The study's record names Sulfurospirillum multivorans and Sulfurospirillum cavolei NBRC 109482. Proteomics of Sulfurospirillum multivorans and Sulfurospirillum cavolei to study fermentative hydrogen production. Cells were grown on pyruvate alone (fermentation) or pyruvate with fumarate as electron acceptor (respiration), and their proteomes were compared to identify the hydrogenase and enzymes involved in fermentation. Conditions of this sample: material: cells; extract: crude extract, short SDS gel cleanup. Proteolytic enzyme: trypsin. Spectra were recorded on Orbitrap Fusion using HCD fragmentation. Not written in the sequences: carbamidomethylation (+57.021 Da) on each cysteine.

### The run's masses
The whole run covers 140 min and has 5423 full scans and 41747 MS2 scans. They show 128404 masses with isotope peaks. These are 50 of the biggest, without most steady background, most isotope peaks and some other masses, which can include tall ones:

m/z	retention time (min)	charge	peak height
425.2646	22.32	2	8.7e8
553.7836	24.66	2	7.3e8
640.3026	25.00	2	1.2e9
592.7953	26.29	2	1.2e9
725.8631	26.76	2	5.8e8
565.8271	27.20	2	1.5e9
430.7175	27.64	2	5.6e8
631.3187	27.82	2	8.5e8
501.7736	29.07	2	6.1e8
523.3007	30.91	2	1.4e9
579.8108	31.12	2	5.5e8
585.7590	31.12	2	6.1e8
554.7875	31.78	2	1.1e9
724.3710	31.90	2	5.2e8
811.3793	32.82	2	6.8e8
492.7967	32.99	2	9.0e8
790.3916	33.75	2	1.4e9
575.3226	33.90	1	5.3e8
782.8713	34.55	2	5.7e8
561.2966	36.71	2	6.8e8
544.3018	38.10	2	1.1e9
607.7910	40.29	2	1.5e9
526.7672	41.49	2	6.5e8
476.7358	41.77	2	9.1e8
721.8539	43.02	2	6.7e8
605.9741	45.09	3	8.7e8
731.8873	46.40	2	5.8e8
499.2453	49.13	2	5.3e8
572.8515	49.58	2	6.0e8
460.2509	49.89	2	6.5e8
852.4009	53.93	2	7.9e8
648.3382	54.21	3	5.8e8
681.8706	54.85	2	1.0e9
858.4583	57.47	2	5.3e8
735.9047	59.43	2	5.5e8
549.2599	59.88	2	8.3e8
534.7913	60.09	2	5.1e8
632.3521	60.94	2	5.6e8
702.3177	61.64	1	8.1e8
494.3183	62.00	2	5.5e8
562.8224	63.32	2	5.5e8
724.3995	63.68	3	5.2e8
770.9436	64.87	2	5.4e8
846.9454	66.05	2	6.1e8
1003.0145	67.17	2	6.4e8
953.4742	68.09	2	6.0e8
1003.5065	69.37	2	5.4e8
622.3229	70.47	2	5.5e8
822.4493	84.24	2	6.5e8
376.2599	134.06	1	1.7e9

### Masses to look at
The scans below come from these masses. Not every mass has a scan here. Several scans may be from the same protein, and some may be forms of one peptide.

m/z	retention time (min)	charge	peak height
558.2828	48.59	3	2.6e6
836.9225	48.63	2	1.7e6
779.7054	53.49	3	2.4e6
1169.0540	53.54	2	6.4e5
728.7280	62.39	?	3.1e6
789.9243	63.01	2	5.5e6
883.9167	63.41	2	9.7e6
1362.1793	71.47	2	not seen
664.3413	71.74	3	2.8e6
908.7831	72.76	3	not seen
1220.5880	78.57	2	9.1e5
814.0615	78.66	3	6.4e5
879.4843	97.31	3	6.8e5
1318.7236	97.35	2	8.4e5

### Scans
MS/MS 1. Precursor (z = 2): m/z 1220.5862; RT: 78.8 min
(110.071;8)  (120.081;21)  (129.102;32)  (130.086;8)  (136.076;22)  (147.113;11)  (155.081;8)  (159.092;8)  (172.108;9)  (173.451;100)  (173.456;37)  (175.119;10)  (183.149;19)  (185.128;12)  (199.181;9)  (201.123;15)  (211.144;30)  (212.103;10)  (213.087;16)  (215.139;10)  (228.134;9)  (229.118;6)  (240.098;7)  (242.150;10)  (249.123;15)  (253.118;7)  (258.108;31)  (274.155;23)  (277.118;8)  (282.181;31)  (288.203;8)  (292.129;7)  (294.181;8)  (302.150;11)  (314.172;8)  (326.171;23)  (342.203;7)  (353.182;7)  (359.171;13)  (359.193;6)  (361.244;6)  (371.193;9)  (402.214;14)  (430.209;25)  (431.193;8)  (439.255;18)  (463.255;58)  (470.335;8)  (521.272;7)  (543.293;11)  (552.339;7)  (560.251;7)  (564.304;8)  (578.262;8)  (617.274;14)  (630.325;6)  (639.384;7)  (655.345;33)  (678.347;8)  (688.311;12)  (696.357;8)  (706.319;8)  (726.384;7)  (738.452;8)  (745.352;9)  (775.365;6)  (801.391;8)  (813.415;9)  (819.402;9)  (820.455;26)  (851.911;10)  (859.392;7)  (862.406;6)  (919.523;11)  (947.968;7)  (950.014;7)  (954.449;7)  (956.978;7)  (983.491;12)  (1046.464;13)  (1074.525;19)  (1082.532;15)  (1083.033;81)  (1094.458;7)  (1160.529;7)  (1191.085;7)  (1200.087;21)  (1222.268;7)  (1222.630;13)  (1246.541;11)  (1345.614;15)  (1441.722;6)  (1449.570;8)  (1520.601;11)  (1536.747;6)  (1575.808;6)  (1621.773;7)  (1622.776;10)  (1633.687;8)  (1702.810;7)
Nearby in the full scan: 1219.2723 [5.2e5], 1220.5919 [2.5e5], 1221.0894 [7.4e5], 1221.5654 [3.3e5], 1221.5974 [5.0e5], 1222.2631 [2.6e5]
Peptide: EFPGFGALSDNADEAVKQTPLAY
Chance of being right: 90%
Runners-up: -
From: NADH-quinone oxidoreductase subunit I (nuoI, A0AA86DYA8)
Assignments: 253.118 y2; 463.255 y4; 564.304 y5; 820.455 y7; 919.523 y8; 1621.773 y15; 1082.532 y21++; 277.118 b2; 431.193 b4; 578.262 b5; 706.319 b7; 819.402 b8; 560.251 b5-H2O; 617.274 b6-H2O; 688.311 b7-H2O; 801.391 b8-H2O; 249.123 a2; 120.081 immonium F; 136.076 immonium Y; 1622.776 y15 isotope

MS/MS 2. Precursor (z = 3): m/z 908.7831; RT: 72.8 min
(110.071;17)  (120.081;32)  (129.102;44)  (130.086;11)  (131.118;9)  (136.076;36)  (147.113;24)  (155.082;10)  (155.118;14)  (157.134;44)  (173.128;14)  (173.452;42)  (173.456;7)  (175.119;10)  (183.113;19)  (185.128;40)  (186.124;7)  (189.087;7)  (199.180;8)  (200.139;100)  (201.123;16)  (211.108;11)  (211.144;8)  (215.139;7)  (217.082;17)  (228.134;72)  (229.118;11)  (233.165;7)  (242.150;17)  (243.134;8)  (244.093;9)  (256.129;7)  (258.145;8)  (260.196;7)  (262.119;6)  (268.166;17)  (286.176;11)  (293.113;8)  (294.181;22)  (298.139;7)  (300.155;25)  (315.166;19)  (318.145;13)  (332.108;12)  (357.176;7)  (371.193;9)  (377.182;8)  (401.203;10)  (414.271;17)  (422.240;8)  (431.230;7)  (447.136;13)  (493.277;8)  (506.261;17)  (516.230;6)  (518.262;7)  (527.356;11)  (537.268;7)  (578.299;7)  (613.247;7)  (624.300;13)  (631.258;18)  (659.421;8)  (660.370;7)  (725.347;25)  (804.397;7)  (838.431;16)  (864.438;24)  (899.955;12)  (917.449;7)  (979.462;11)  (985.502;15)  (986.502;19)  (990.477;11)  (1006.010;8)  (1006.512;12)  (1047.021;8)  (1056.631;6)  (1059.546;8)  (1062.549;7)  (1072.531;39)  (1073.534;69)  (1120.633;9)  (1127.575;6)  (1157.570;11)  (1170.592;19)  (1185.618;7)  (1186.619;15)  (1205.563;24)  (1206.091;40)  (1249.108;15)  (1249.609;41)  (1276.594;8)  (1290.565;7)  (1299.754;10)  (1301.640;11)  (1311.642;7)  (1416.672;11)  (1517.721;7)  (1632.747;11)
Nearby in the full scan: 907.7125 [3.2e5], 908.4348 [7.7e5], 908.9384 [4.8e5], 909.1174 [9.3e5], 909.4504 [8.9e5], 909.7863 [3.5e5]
Peptide: NISPGYIFLEGEKAPEN(deam)GWQAFQK
Chance of being right: 90%
Runners-up: -
From: NADH-quinone oxidoreductase subunit I (nuoI, A0AA86DYA8)
Assignments: 147.113 y1; 422.240 y3; 493.277 y4; 864.438 y7; 979.462 y8; 1205.563 y10; 1276.594 y11; 990.477 y17++; 1047.021 y18++; 1249.108 y22++; 228.134 b2; 315.166 b3; 129.102 y1-H2O; 130.086 y1-NH3; 258.145 y2-NH3; 211.108 b2-NH3; 298.139 b3-NH3; 200.139 a2; 300.155 int LEG; 318.145 int PGY; 431.230 int PGYI; 578.299 int PGYIF; 120.081 immonium F; 136.076 immonium Y; 1249.609 y22++ isotope

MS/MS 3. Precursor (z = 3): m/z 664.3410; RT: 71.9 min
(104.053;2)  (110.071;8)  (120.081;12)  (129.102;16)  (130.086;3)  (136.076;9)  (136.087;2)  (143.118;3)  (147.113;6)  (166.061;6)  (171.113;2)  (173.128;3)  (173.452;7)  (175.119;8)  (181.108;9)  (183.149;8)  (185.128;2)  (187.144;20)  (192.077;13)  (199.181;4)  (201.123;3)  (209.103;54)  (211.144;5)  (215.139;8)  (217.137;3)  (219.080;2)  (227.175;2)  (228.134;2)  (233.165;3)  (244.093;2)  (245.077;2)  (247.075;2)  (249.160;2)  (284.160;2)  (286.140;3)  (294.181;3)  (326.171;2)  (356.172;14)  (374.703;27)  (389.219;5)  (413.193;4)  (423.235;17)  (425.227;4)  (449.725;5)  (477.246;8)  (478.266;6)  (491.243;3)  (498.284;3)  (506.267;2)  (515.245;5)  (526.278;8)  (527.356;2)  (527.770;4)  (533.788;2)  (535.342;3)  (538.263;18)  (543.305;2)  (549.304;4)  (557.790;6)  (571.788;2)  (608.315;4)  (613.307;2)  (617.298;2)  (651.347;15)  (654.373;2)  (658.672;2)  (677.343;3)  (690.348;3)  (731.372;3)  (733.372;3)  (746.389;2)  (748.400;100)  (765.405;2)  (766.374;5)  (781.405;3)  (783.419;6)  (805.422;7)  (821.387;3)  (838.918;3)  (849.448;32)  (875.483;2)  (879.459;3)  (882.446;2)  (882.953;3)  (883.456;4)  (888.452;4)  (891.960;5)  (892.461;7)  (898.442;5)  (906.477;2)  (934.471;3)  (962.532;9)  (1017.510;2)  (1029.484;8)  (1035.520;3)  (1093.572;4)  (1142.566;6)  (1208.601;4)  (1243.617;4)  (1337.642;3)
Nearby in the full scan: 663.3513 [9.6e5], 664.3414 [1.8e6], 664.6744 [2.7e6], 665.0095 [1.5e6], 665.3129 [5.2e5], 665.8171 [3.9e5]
Peptide: AHFGLKEDMLTPLDTFR
Chance of being right: 99%
Runners-up: -
From: NADH-quinone oxidoreductase subunit I (nuoI, A0AA86DYA8)
Assignments: 175.119 y1; 423.235 y3; 538.263 y4; 651.347 y5; 748.400 y6; 374.703 y6++; 849.448 y7; 425.227 y7++; 962.532 y8; 1093.572 y9; 1208.601 y10; 1337.642 y11; 733.372 y12++; 891.960 y15++; 209.103 b2; 356.172 b3; 413.193 b4; 526.278 b5; 654.373 b6; 783.419 b7; 898.442 b8; 449.725 b8++; 1029.484 b9; 515.245 b9++; 1142.566 b10; 571.788 b10++; 1243.617 b11; 731.372 y6-NH3; 781.405 y13-NH3++; 882.953 y15-H2O++; 765.405 b7-H2O; 613.307 b11-H2O++; 181.108 a2; 498.284 a5; 658.672 precursor-NH3+++; 143.118 int GL-CO; 171.113 int GL; 183.149 int PL-CO; 187.144 int LT-CO; 211.144 int PL; 215.139 int LT; 219.080 int DM-CO; 245.077 int ED; 247.075 int DM; 326.171 int PLD; 104.053 immonium M; 110.071 immonium H; 120.081 immonium F; 883.456 y15-H2O++ isotope; 892.461 y15++ isotope

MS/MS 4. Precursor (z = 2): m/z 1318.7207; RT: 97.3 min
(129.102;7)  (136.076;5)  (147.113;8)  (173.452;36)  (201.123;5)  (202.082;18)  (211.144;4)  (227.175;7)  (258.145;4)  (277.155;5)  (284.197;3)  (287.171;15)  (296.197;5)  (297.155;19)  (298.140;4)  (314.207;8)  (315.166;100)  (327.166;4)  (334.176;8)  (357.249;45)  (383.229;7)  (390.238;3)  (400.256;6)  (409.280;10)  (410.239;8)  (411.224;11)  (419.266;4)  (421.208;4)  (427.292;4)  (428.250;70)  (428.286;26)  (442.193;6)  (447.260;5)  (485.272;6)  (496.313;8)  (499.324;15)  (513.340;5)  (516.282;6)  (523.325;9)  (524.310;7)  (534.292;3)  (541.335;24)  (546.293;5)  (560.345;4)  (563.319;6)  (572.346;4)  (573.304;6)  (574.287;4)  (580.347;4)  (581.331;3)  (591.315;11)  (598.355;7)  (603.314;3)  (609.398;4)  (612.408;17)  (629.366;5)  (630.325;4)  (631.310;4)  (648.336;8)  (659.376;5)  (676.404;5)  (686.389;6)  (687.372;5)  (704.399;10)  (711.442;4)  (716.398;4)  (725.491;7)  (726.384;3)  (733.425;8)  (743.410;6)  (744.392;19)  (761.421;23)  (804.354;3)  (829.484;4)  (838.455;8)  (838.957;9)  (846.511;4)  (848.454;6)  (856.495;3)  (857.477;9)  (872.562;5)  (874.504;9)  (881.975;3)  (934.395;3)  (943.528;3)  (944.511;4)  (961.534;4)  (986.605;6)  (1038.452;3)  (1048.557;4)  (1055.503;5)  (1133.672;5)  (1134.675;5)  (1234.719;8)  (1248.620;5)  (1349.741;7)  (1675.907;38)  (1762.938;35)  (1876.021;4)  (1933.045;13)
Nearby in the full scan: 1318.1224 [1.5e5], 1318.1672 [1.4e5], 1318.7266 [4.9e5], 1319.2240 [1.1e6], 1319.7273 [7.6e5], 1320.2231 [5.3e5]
Peptide: NSLILYGISPTQDTFNFLLAAPLK
Chance of being right: 99%
Runners-up: -
From: Membrane protein (SMUL_0588, A0AA86ALS7)
Assignments: 147.113 y1; 357.249 y3; 428.286 y4; 499.324 y5; 612.408 y6; 725.491 y7; 872.562 y8; 986.605 y9; 1133.672 y10; 1234.719 y11; 1349.741 y12; 1675.907 y15; 838.455 y15++; 1762.938 y16; 881.975 y16++; 1876.021 y17; 1933.045 y18; 1048.557 y19++; 202.082 b2; 315.166 b3; 428.250 b4; 541.335 b5; 704.399 b6; 761.421 b7; 874.504 b8; 961.534 b9; 129.102 y1-H2O; 297.155 b3-H2O; 298.140 b3-NH3; 410.239 b4-H2O; 411.224 b4-NH3; 523.325 b5-H2O; 524.310 b5-NH3; 686.389 b6-H2O; 687.372 b6-NH3; 743.410 b7-H2O; 744.392 b7-NH3; 856.495 b8-H2O; 857.477 b8-NH3; 943.528 b9-H2O; 944.511 b9-NH3; 287.171 a3; 400.256 a4; 513.340 a5; 676.404 a6; 733.425 a7; 846.511 a8; 201.123 int SL; 211.144 int PL; 227.175 int LI; 258.145 int GIS; 277.155 int LY; 296.197 int SLI-H2O; 314.207 int SLI; 327.166 int PTQ; 334.176 int LYG; 390.238 int ILY; 421.208 int YGIS; 427.292 int SLIL; 442.193 int PTQD; 447.260 int ILYG; 136.076 immonium Y; 838.957 y15++ isotope; 1134.675 y10 isotope

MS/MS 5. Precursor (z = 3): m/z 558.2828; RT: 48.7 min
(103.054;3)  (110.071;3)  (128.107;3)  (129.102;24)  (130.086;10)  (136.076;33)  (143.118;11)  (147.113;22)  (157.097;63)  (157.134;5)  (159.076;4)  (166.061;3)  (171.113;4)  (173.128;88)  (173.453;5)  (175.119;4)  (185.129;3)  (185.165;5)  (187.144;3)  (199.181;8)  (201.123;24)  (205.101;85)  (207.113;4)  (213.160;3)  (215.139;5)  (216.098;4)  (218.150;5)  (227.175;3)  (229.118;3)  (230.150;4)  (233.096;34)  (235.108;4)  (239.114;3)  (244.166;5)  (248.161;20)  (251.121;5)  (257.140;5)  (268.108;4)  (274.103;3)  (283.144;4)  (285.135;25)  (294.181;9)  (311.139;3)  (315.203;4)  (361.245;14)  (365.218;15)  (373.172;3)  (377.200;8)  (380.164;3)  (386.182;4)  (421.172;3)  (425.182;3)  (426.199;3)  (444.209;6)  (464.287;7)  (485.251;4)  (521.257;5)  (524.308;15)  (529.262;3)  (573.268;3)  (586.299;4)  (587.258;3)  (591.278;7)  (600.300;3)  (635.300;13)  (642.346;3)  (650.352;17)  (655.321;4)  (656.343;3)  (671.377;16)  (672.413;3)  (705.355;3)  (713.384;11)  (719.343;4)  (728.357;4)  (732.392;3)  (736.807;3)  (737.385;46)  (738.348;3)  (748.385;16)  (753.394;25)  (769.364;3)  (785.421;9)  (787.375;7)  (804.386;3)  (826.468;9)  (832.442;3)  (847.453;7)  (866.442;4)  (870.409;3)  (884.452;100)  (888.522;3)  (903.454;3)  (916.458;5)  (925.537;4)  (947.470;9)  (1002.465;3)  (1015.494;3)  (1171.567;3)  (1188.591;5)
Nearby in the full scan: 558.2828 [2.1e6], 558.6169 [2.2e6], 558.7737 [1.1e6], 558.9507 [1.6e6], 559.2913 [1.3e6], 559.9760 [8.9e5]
Peptide: SIFHTSNTNFYLTK
Chance of being right: 99%
Runners-up: -
From: Membrane protein (SMUL_0588, A0AA86ALS7)
Assignments: 147.113 y1; 248.161 y2; 361.245 y3; 524.308 y4; 671.377 y5; 785.421 y6; 1188.591 y10; 201.123 b2; 485.251 b4; 586.299 b5; 787.375 b7; 1002.465 b9; 129.102 y1-H2O; 130.086 y1-NH3; 230.150 y2-H2O; 1171.567 y10-NH3; 655.321 b6-H2O; 769.364 b7-H2O; 870.409 b8-H2O; 173.128 a2; 386.182 int FHT; 425.182 int NFY; 110.071 immonium H; 136.076 immonium Y
Probable second peptide in the scan: TMFSGEVAFK (2+), giving 233.096 b2; 294.181 y2; 365.218 y3; 380.164 b3; 464.287 y4; 650.352 y6; 737.385 y7; 884.452 y8; 1015.494 y9

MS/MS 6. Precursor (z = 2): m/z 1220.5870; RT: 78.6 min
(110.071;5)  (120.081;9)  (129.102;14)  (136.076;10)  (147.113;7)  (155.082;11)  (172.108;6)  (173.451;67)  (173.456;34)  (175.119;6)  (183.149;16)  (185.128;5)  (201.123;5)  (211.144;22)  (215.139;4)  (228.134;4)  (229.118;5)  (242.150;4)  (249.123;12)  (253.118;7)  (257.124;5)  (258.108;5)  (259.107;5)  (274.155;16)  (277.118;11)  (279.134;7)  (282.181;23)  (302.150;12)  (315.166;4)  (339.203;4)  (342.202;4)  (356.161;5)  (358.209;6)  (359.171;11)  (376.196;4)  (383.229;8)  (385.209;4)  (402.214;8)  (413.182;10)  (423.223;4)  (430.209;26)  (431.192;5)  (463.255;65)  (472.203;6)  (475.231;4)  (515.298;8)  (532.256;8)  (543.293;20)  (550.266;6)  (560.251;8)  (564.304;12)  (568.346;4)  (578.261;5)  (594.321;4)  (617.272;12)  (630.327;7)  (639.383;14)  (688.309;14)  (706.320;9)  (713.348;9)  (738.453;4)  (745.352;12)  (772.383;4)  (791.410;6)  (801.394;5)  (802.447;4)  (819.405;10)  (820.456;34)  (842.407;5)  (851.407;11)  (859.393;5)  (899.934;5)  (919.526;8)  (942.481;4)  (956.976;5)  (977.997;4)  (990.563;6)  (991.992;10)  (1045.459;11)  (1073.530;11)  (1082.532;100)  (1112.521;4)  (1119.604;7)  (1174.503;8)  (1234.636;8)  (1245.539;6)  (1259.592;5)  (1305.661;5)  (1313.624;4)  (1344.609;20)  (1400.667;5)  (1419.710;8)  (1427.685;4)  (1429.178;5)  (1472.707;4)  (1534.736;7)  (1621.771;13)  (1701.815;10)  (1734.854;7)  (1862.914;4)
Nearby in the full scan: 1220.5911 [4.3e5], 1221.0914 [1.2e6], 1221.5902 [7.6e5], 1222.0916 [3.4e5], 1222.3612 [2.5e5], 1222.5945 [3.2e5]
Same precursor as scan 1 and at about the same time. Recurring here: that scan's b8, y2, y4, y5, y7, y8, y15 and y21++.
Peptide: EFPGFGALSDNADEAVKQTPLAY
Chance of being right: 99%
Runners-up: -
From: NADH-quinone oxidoreductase subunit I (nuoI, A0AA86DYA8)
Assignments: 253.118 y2; 463.255 y4; 564.304 y5; 820.456 y7; 919.526 y8; 990.563 y9; 1119.604 y10; 1234.636 y11; 1305.661 y12; 1419.710 y13; 1534.736 y14; 1621.771 y15; 1734.854 y16; 1862.914 y18; 1082.532 y21++; 277.118 b2; 431.192 b4; 578.261 b5; 706.320 b7; 819.405 b8; 802.447 y7-H2O; 1073.530 y21-H2O++; 259.107 b2-H2O; 356.161 b3-H2O; 413.182 b4-H2O; 560.251 b5-H2O; 617.272 b6-H2O; 688.309 b7-H2O; 801.394 b8-H2O; 249.123 a2; 550.266 a5; 791.410 a8; 155.082 int PG; 183.149 int PL-CO; 185.128 int AL; 201.123 int LS; 211.144 int PL; 242.150 int GAL; 282.181 int PLA; 302.150 int FPG; 358.209 int KQT; 359.171 int PGFG; 383.229 int TPLA; 430.209 int PGFGA; 543.293 int PGFGAL; 120.081 immonium F; 136.076 immonium Y

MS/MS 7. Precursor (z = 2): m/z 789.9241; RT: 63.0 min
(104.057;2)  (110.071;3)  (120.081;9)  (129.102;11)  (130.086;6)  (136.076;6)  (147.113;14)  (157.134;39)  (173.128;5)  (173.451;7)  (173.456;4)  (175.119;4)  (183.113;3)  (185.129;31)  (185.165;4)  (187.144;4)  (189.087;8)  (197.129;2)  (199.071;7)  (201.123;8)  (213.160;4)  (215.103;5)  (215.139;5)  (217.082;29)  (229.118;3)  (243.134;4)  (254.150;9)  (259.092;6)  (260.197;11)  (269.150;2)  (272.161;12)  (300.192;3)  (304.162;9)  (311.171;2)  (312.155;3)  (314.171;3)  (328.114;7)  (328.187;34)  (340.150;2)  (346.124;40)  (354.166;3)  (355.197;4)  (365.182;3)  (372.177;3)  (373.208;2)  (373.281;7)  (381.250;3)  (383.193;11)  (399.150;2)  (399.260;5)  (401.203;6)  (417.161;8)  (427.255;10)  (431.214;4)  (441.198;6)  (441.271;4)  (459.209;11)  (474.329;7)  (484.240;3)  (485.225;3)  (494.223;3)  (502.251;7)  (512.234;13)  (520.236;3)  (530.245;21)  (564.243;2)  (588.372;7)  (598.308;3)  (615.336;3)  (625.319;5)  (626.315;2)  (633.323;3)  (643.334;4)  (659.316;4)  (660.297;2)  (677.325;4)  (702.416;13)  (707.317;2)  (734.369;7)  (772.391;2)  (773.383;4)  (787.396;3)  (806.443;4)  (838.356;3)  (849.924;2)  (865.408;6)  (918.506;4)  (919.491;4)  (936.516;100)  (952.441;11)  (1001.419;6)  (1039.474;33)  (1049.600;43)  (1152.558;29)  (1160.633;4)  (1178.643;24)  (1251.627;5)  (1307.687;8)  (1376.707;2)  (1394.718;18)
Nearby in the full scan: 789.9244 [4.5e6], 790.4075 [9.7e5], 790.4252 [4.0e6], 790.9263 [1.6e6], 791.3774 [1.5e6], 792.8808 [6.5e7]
Peptide: ALSEEIFSNNTLLK
Chance of being right: 99%
Runners-up: -
From: Membrane protein (SMUL_0588, A0AA86ALS7)
Assignments: 147.113 y1; 260.197 y2; 373.281 y3; 474.329 y4; 588.372 y5; 702.416 y6; 936.516 y8; 1049.600 y9; 1178.643 y10; 1307.687 y11; 1394.718 y12; 185.129 b2; 272.161 b3; 401.203 b4; 530.245 b5; 643.334 b6; 129.102 y1-H2O; 130.086 y1-NH3; 918.506 y8-H2O; 919.491 y8-NH3; 1160.633 y10-H2O; 1376.707 y12-H2O; 254.150 b3-H2O; 383.193 b4-H2O; 512.234 b5-H2O; 625.319 b6-H2O; 772.391 b7-H2O; 157.134 a2; 373.208 a4; 502.251 a5; 615.336 a6; 173.128 int LS-CO; 183.113 int LS-H2O; 187.144 int TL-CO; 189.087 int SE-CO; 197.129 int TL-H2O; 199.071 int SE-H2O; 201.123 int LS; 215.139 int TL; 217.082 int SE; 243.134 int EI; 259.092 int EE; 328.114 int SEE-H2O; 346.124 int SEE; 354.166 int EEI-H2O; 372.177 int EEI; 459.209 int LSEE; 120.081 immonium F

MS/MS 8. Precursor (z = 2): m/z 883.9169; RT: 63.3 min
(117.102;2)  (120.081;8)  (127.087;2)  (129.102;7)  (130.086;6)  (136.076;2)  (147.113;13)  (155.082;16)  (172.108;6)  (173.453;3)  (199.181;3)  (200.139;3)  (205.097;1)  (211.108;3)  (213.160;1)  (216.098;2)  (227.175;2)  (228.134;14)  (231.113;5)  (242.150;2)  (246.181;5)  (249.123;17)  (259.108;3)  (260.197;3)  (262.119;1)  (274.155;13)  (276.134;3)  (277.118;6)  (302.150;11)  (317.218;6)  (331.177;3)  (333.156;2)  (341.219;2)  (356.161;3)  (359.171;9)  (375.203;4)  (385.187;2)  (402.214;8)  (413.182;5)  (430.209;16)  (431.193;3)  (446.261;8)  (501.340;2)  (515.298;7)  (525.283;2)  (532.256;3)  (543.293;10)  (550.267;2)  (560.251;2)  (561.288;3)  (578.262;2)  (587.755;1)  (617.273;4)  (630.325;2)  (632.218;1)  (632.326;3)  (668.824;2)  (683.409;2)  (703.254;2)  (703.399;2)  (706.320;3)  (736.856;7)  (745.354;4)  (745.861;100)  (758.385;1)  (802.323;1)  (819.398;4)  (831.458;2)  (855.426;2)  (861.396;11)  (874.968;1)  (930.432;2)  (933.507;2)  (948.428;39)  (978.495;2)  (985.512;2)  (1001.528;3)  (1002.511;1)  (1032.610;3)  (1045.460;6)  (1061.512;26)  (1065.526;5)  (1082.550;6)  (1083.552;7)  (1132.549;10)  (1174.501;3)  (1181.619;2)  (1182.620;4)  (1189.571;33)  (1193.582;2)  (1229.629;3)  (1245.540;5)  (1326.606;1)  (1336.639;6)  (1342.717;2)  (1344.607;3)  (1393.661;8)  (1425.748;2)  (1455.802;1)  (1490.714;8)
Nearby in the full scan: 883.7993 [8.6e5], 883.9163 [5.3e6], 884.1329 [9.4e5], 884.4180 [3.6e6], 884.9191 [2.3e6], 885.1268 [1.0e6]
Relative to scan 1, this peptide measures about 673.34 Da lighter. The peaks in common include scan 1's b2, b4, b5, b7 and b8. Shifted by that mass, divided by the ion's charge: scan 1's y7 to 147.113 (y1 here), y8 to 246.181 (y2 here), y15 to 948.428 (y9 here), y21++ to 745.861 (y15++ here).
Peptide: EFPGFGALSDNADEAVK
Chance of being right: 99%
Runners-up: -
From: NADH-quinone oxidoreductase subunit I (nuoI, A0AA86DYA8)
Assignments: 147.113 y1; 246.181 y2; 317.218 y3; 446.261 y4; 561.288 y5; 632.326 y6; 861.396 y8; 948.428 y9; 1061.512 y10; 1132.549 y11; 1189.571 y12; 1336.639 y13; 668.824 y13++; 1393.661 y14; 1490.714 y15; 745.861 y15++; 277.118 b2; 431.193 b4; 578.262 b5; 706.320 b7; 819.398 b8; 129.102 y1-H2O; 130.086 y1-NH3; 736.856 y15-H2O++; 259.108 b2-H2O; 356.161 b3-H2O; 413.182 b4-H2O; 560.251 b5-H2O; 617.273 b6-H2O; 249.123 a2; 550.267 a5; 127.087 int PG-CO; 155.082 int PG; 205.097 int GF; 242.150 int GAL; 262.119 int GFG; 276.134 int FGA; 302.150 int FPG; 333.156 int GFGA; 359.171 int PGFG; 430.209 int PGFGA; 543.293 int PGFGAL; 120.081 immonium F

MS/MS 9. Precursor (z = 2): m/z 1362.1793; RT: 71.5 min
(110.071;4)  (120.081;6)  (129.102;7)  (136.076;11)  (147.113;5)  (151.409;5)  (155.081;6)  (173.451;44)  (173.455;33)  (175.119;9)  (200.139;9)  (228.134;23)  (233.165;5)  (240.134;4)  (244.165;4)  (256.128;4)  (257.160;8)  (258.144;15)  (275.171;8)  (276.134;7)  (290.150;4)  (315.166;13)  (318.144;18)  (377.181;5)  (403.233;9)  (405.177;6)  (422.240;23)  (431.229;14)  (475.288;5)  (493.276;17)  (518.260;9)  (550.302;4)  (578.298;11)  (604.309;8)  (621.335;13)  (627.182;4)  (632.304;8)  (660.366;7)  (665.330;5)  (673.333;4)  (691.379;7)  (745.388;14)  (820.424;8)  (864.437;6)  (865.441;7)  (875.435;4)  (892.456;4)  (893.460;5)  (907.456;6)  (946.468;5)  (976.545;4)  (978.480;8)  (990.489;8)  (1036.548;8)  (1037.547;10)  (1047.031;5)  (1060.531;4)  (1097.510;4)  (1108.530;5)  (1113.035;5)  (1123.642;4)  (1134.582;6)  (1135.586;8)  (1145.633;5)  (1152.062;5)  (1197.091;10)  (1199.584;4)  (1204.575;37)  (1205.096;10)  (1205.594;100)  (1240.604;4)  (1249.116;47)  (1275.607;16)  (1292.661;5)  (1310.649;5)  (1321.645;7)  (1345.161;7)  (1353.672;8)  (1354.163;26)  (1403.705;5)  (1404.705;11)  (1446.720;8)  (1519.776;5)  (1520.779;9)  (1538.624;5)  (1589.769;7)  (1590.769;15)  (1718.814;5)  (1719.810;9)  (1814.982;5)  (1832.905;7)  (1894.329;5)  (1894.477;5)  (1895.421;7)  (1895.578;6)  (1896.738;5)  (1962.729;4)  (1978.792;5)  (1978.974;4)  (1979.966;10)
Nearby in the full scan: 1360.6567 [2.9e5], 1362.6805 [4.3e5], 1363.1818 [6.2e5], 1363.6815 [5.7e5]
Against scan 2, the neutral mass is about 0.98 Da lighter. The peaks in common include that scan's b2, b3, y1, y3, y4 and y7. Shifted by that mass: scan 2's y8 to 978.480, y10 to 1204.575, y11 to 1275.607.
Peptide: NISPGYIFLEGEKAPENGWQAFQK
Chance of being right: 99%
Runners-up: -
From: NADH-quinone oxidoreductase subunit I (nuoI, A0AA86DYA8)
Assignments: 147.113 y1; 275.171 y2; 422.240 y3; 493.276 y4; 621.335 y5; 864.437 y7; 978.480 y8; 1204.575 y10; 1275.607 y11; 1403.705 y12; 1589.769 y14; 1718.814 y15; 1978.974 y17; 1205.096 y21++; 228.134 b2; 315.166 b3; 632.304 b6; 745.388 b7; 892.456 b8; 1134.582 b10; 1519.776 b14; 129.102 y1-H2O; 257.160 y2-H2O; 258.144 y2-NH3; 604.309 y5-NH3; 875.435 b8-NH3; 200.139 a2; 1353.672 precursor-NH3++; 318.144 int PGY; 405.177 int SPGY; 431.229 int PGYI; 578.298 int PGYIF; 691.379 int PGYIFL; 120.081 immonium F; 136.076 immonium Y; 865.441 y7 isotope; 1135.586 b10 isotope; 1520.779 b14 isotope; 1719.810 y15 isotope; 1979.966 y17 isotope

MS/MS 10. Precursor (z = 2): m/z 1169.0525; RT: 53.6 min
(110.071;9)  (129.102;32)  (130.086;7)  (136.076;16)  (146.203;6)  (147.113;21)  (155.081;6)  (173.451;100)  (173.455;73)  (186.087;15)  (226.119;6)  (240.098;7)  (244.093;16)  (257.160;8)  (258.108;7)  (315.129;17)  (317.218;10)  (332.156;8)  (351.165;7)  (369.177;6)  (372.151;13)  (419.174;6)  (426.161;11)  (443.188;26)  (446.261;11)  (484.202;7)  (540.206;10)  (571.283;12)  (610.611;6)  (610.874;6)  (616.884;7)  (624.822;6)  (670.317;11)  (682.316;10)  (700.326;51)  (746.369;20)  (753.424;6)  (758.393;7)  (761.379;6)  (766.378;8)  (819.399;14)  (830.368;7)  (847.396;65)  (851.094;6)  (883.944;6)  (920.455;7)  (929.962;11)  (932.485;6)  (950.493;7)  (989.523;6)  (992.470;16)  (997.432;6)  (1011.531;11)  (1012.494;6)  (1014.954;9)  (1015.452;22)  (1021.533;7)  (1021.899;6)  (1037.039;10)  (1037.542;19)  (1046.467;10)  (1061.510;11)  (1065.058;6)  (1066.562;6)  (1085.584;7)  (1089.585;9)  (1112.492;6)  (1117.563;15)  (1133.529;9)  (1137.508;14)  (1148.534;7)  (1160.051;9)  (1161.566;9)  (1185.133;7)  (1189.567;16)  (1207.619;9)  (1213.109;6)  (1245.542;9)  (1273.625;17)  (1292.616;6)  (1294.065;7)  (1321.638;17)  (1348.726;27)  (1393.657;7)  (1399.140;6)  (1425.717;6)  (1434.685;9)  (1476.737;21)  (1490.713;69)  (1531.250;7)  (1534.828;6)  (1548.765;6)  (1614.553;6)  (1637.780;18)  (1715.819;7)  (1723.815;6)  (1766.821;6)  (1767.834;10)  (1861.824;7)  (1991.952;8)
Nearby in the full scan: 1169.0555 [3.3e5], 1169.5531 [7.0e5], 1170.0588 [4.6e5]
Relative to scan 8, the neutral mass is about 570.27 Da heavier. Shared peaks include scan 8's y1, y3, y4, y10, y12, y14 and y15. Shifted by that mass: scan 8's b2 to 847.396 (b7 here), b5 to 1148.534 (b10 here).
Peptide: ANEQKEFPGFGALSDNADEAVK
Chance of being right: 99%
Runners-up: -
From: NADH-quinone oxidoreductase subunit I (nuoI, A0AA86DYA8)
Assignments: 147.113 y1; 317.218 y3; 446.261 y4; 746.369 y7; 1061.510 y10; 1189.567 y12; 1393.657 y14; 1490.713 y15; 1637.780 y16; 819.399 y16++; 1766.821 y17; 1133.529 y21++; 186.087 b2; 315.129 b3; 443.188 b4; 571.283 b5; 700.326 b6; 847.396 b7; 1148.534 b10; 1046.467 b20++; 129.102 y1-H2O; 130.086 y1-NH3; 426.161 b4-NH3; 682.316 b6-H2O; 830.368 b7-NH3; 1160.051 precursor-H2O++; 372.151 int NEQ; 1767.834 y17 isotope

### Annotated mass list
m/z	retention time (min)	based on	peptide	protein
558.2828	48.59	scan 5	SIFHTSNTNFYLTK	Membrane protein (A0AA86ALS7)
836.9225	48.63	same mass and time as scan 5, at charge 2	SIFHTSNTNFYLTK	Membrane protein (A0AA86ALS7)
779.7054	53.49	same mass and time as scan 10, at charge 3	ANEQKEFPGFGALSDNADEAVK	nuoI
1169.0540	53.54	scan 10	ANEQKEFPGFGALSDNADEAVK	nuoI
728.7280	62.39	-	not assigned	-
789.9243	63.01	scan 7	ALSEEIFSNNTLLK	Membrane protein (A0AA86ALS7)
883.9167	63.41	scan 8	EFPGFGALSDNADEAVK	nuoI
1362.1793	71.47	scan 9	NISPGYIFLEGEKAPENGWQAFQK	nuoI
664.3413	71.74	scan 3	AHFGLKEDMLTPLDTFR	nuoI
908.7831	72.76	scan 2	NISPGYIFLEGEKAPEN(deam)GWQAFQK	nuoI
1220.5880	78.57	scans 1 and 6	EFPGFGALSDNADEAVKQTPLAY	nuoI
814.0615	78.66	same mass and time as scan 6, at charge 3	EFPGFGALSDNADEAVKQTPLAY	nuoI
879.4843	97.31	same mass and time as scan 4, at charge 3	NSLILYGISPTQDTFNFLLAAPLK	Membrane protein (A0AA86ALS7)
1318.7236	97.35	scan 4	NSLILYGISPTQDTFNFLLAAPLK	Membrane protein (A0AA86ALS7)

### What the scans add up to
- Scans 1, 2, 3, 6, 8, 9 and 10: 5 peptides of NADH-quinone oxidoreductase subunit I (nuoI, A0AA86DYA8). These scans cover residues 10-33 and 160-204 of its 204 residues.
- Scans 4, 5 and 7: 3 peptides of Membrane protein (SMUL_0588, A0AA86ALS7). These scans cover residues 79-92 and 116-153 of its 173 residues.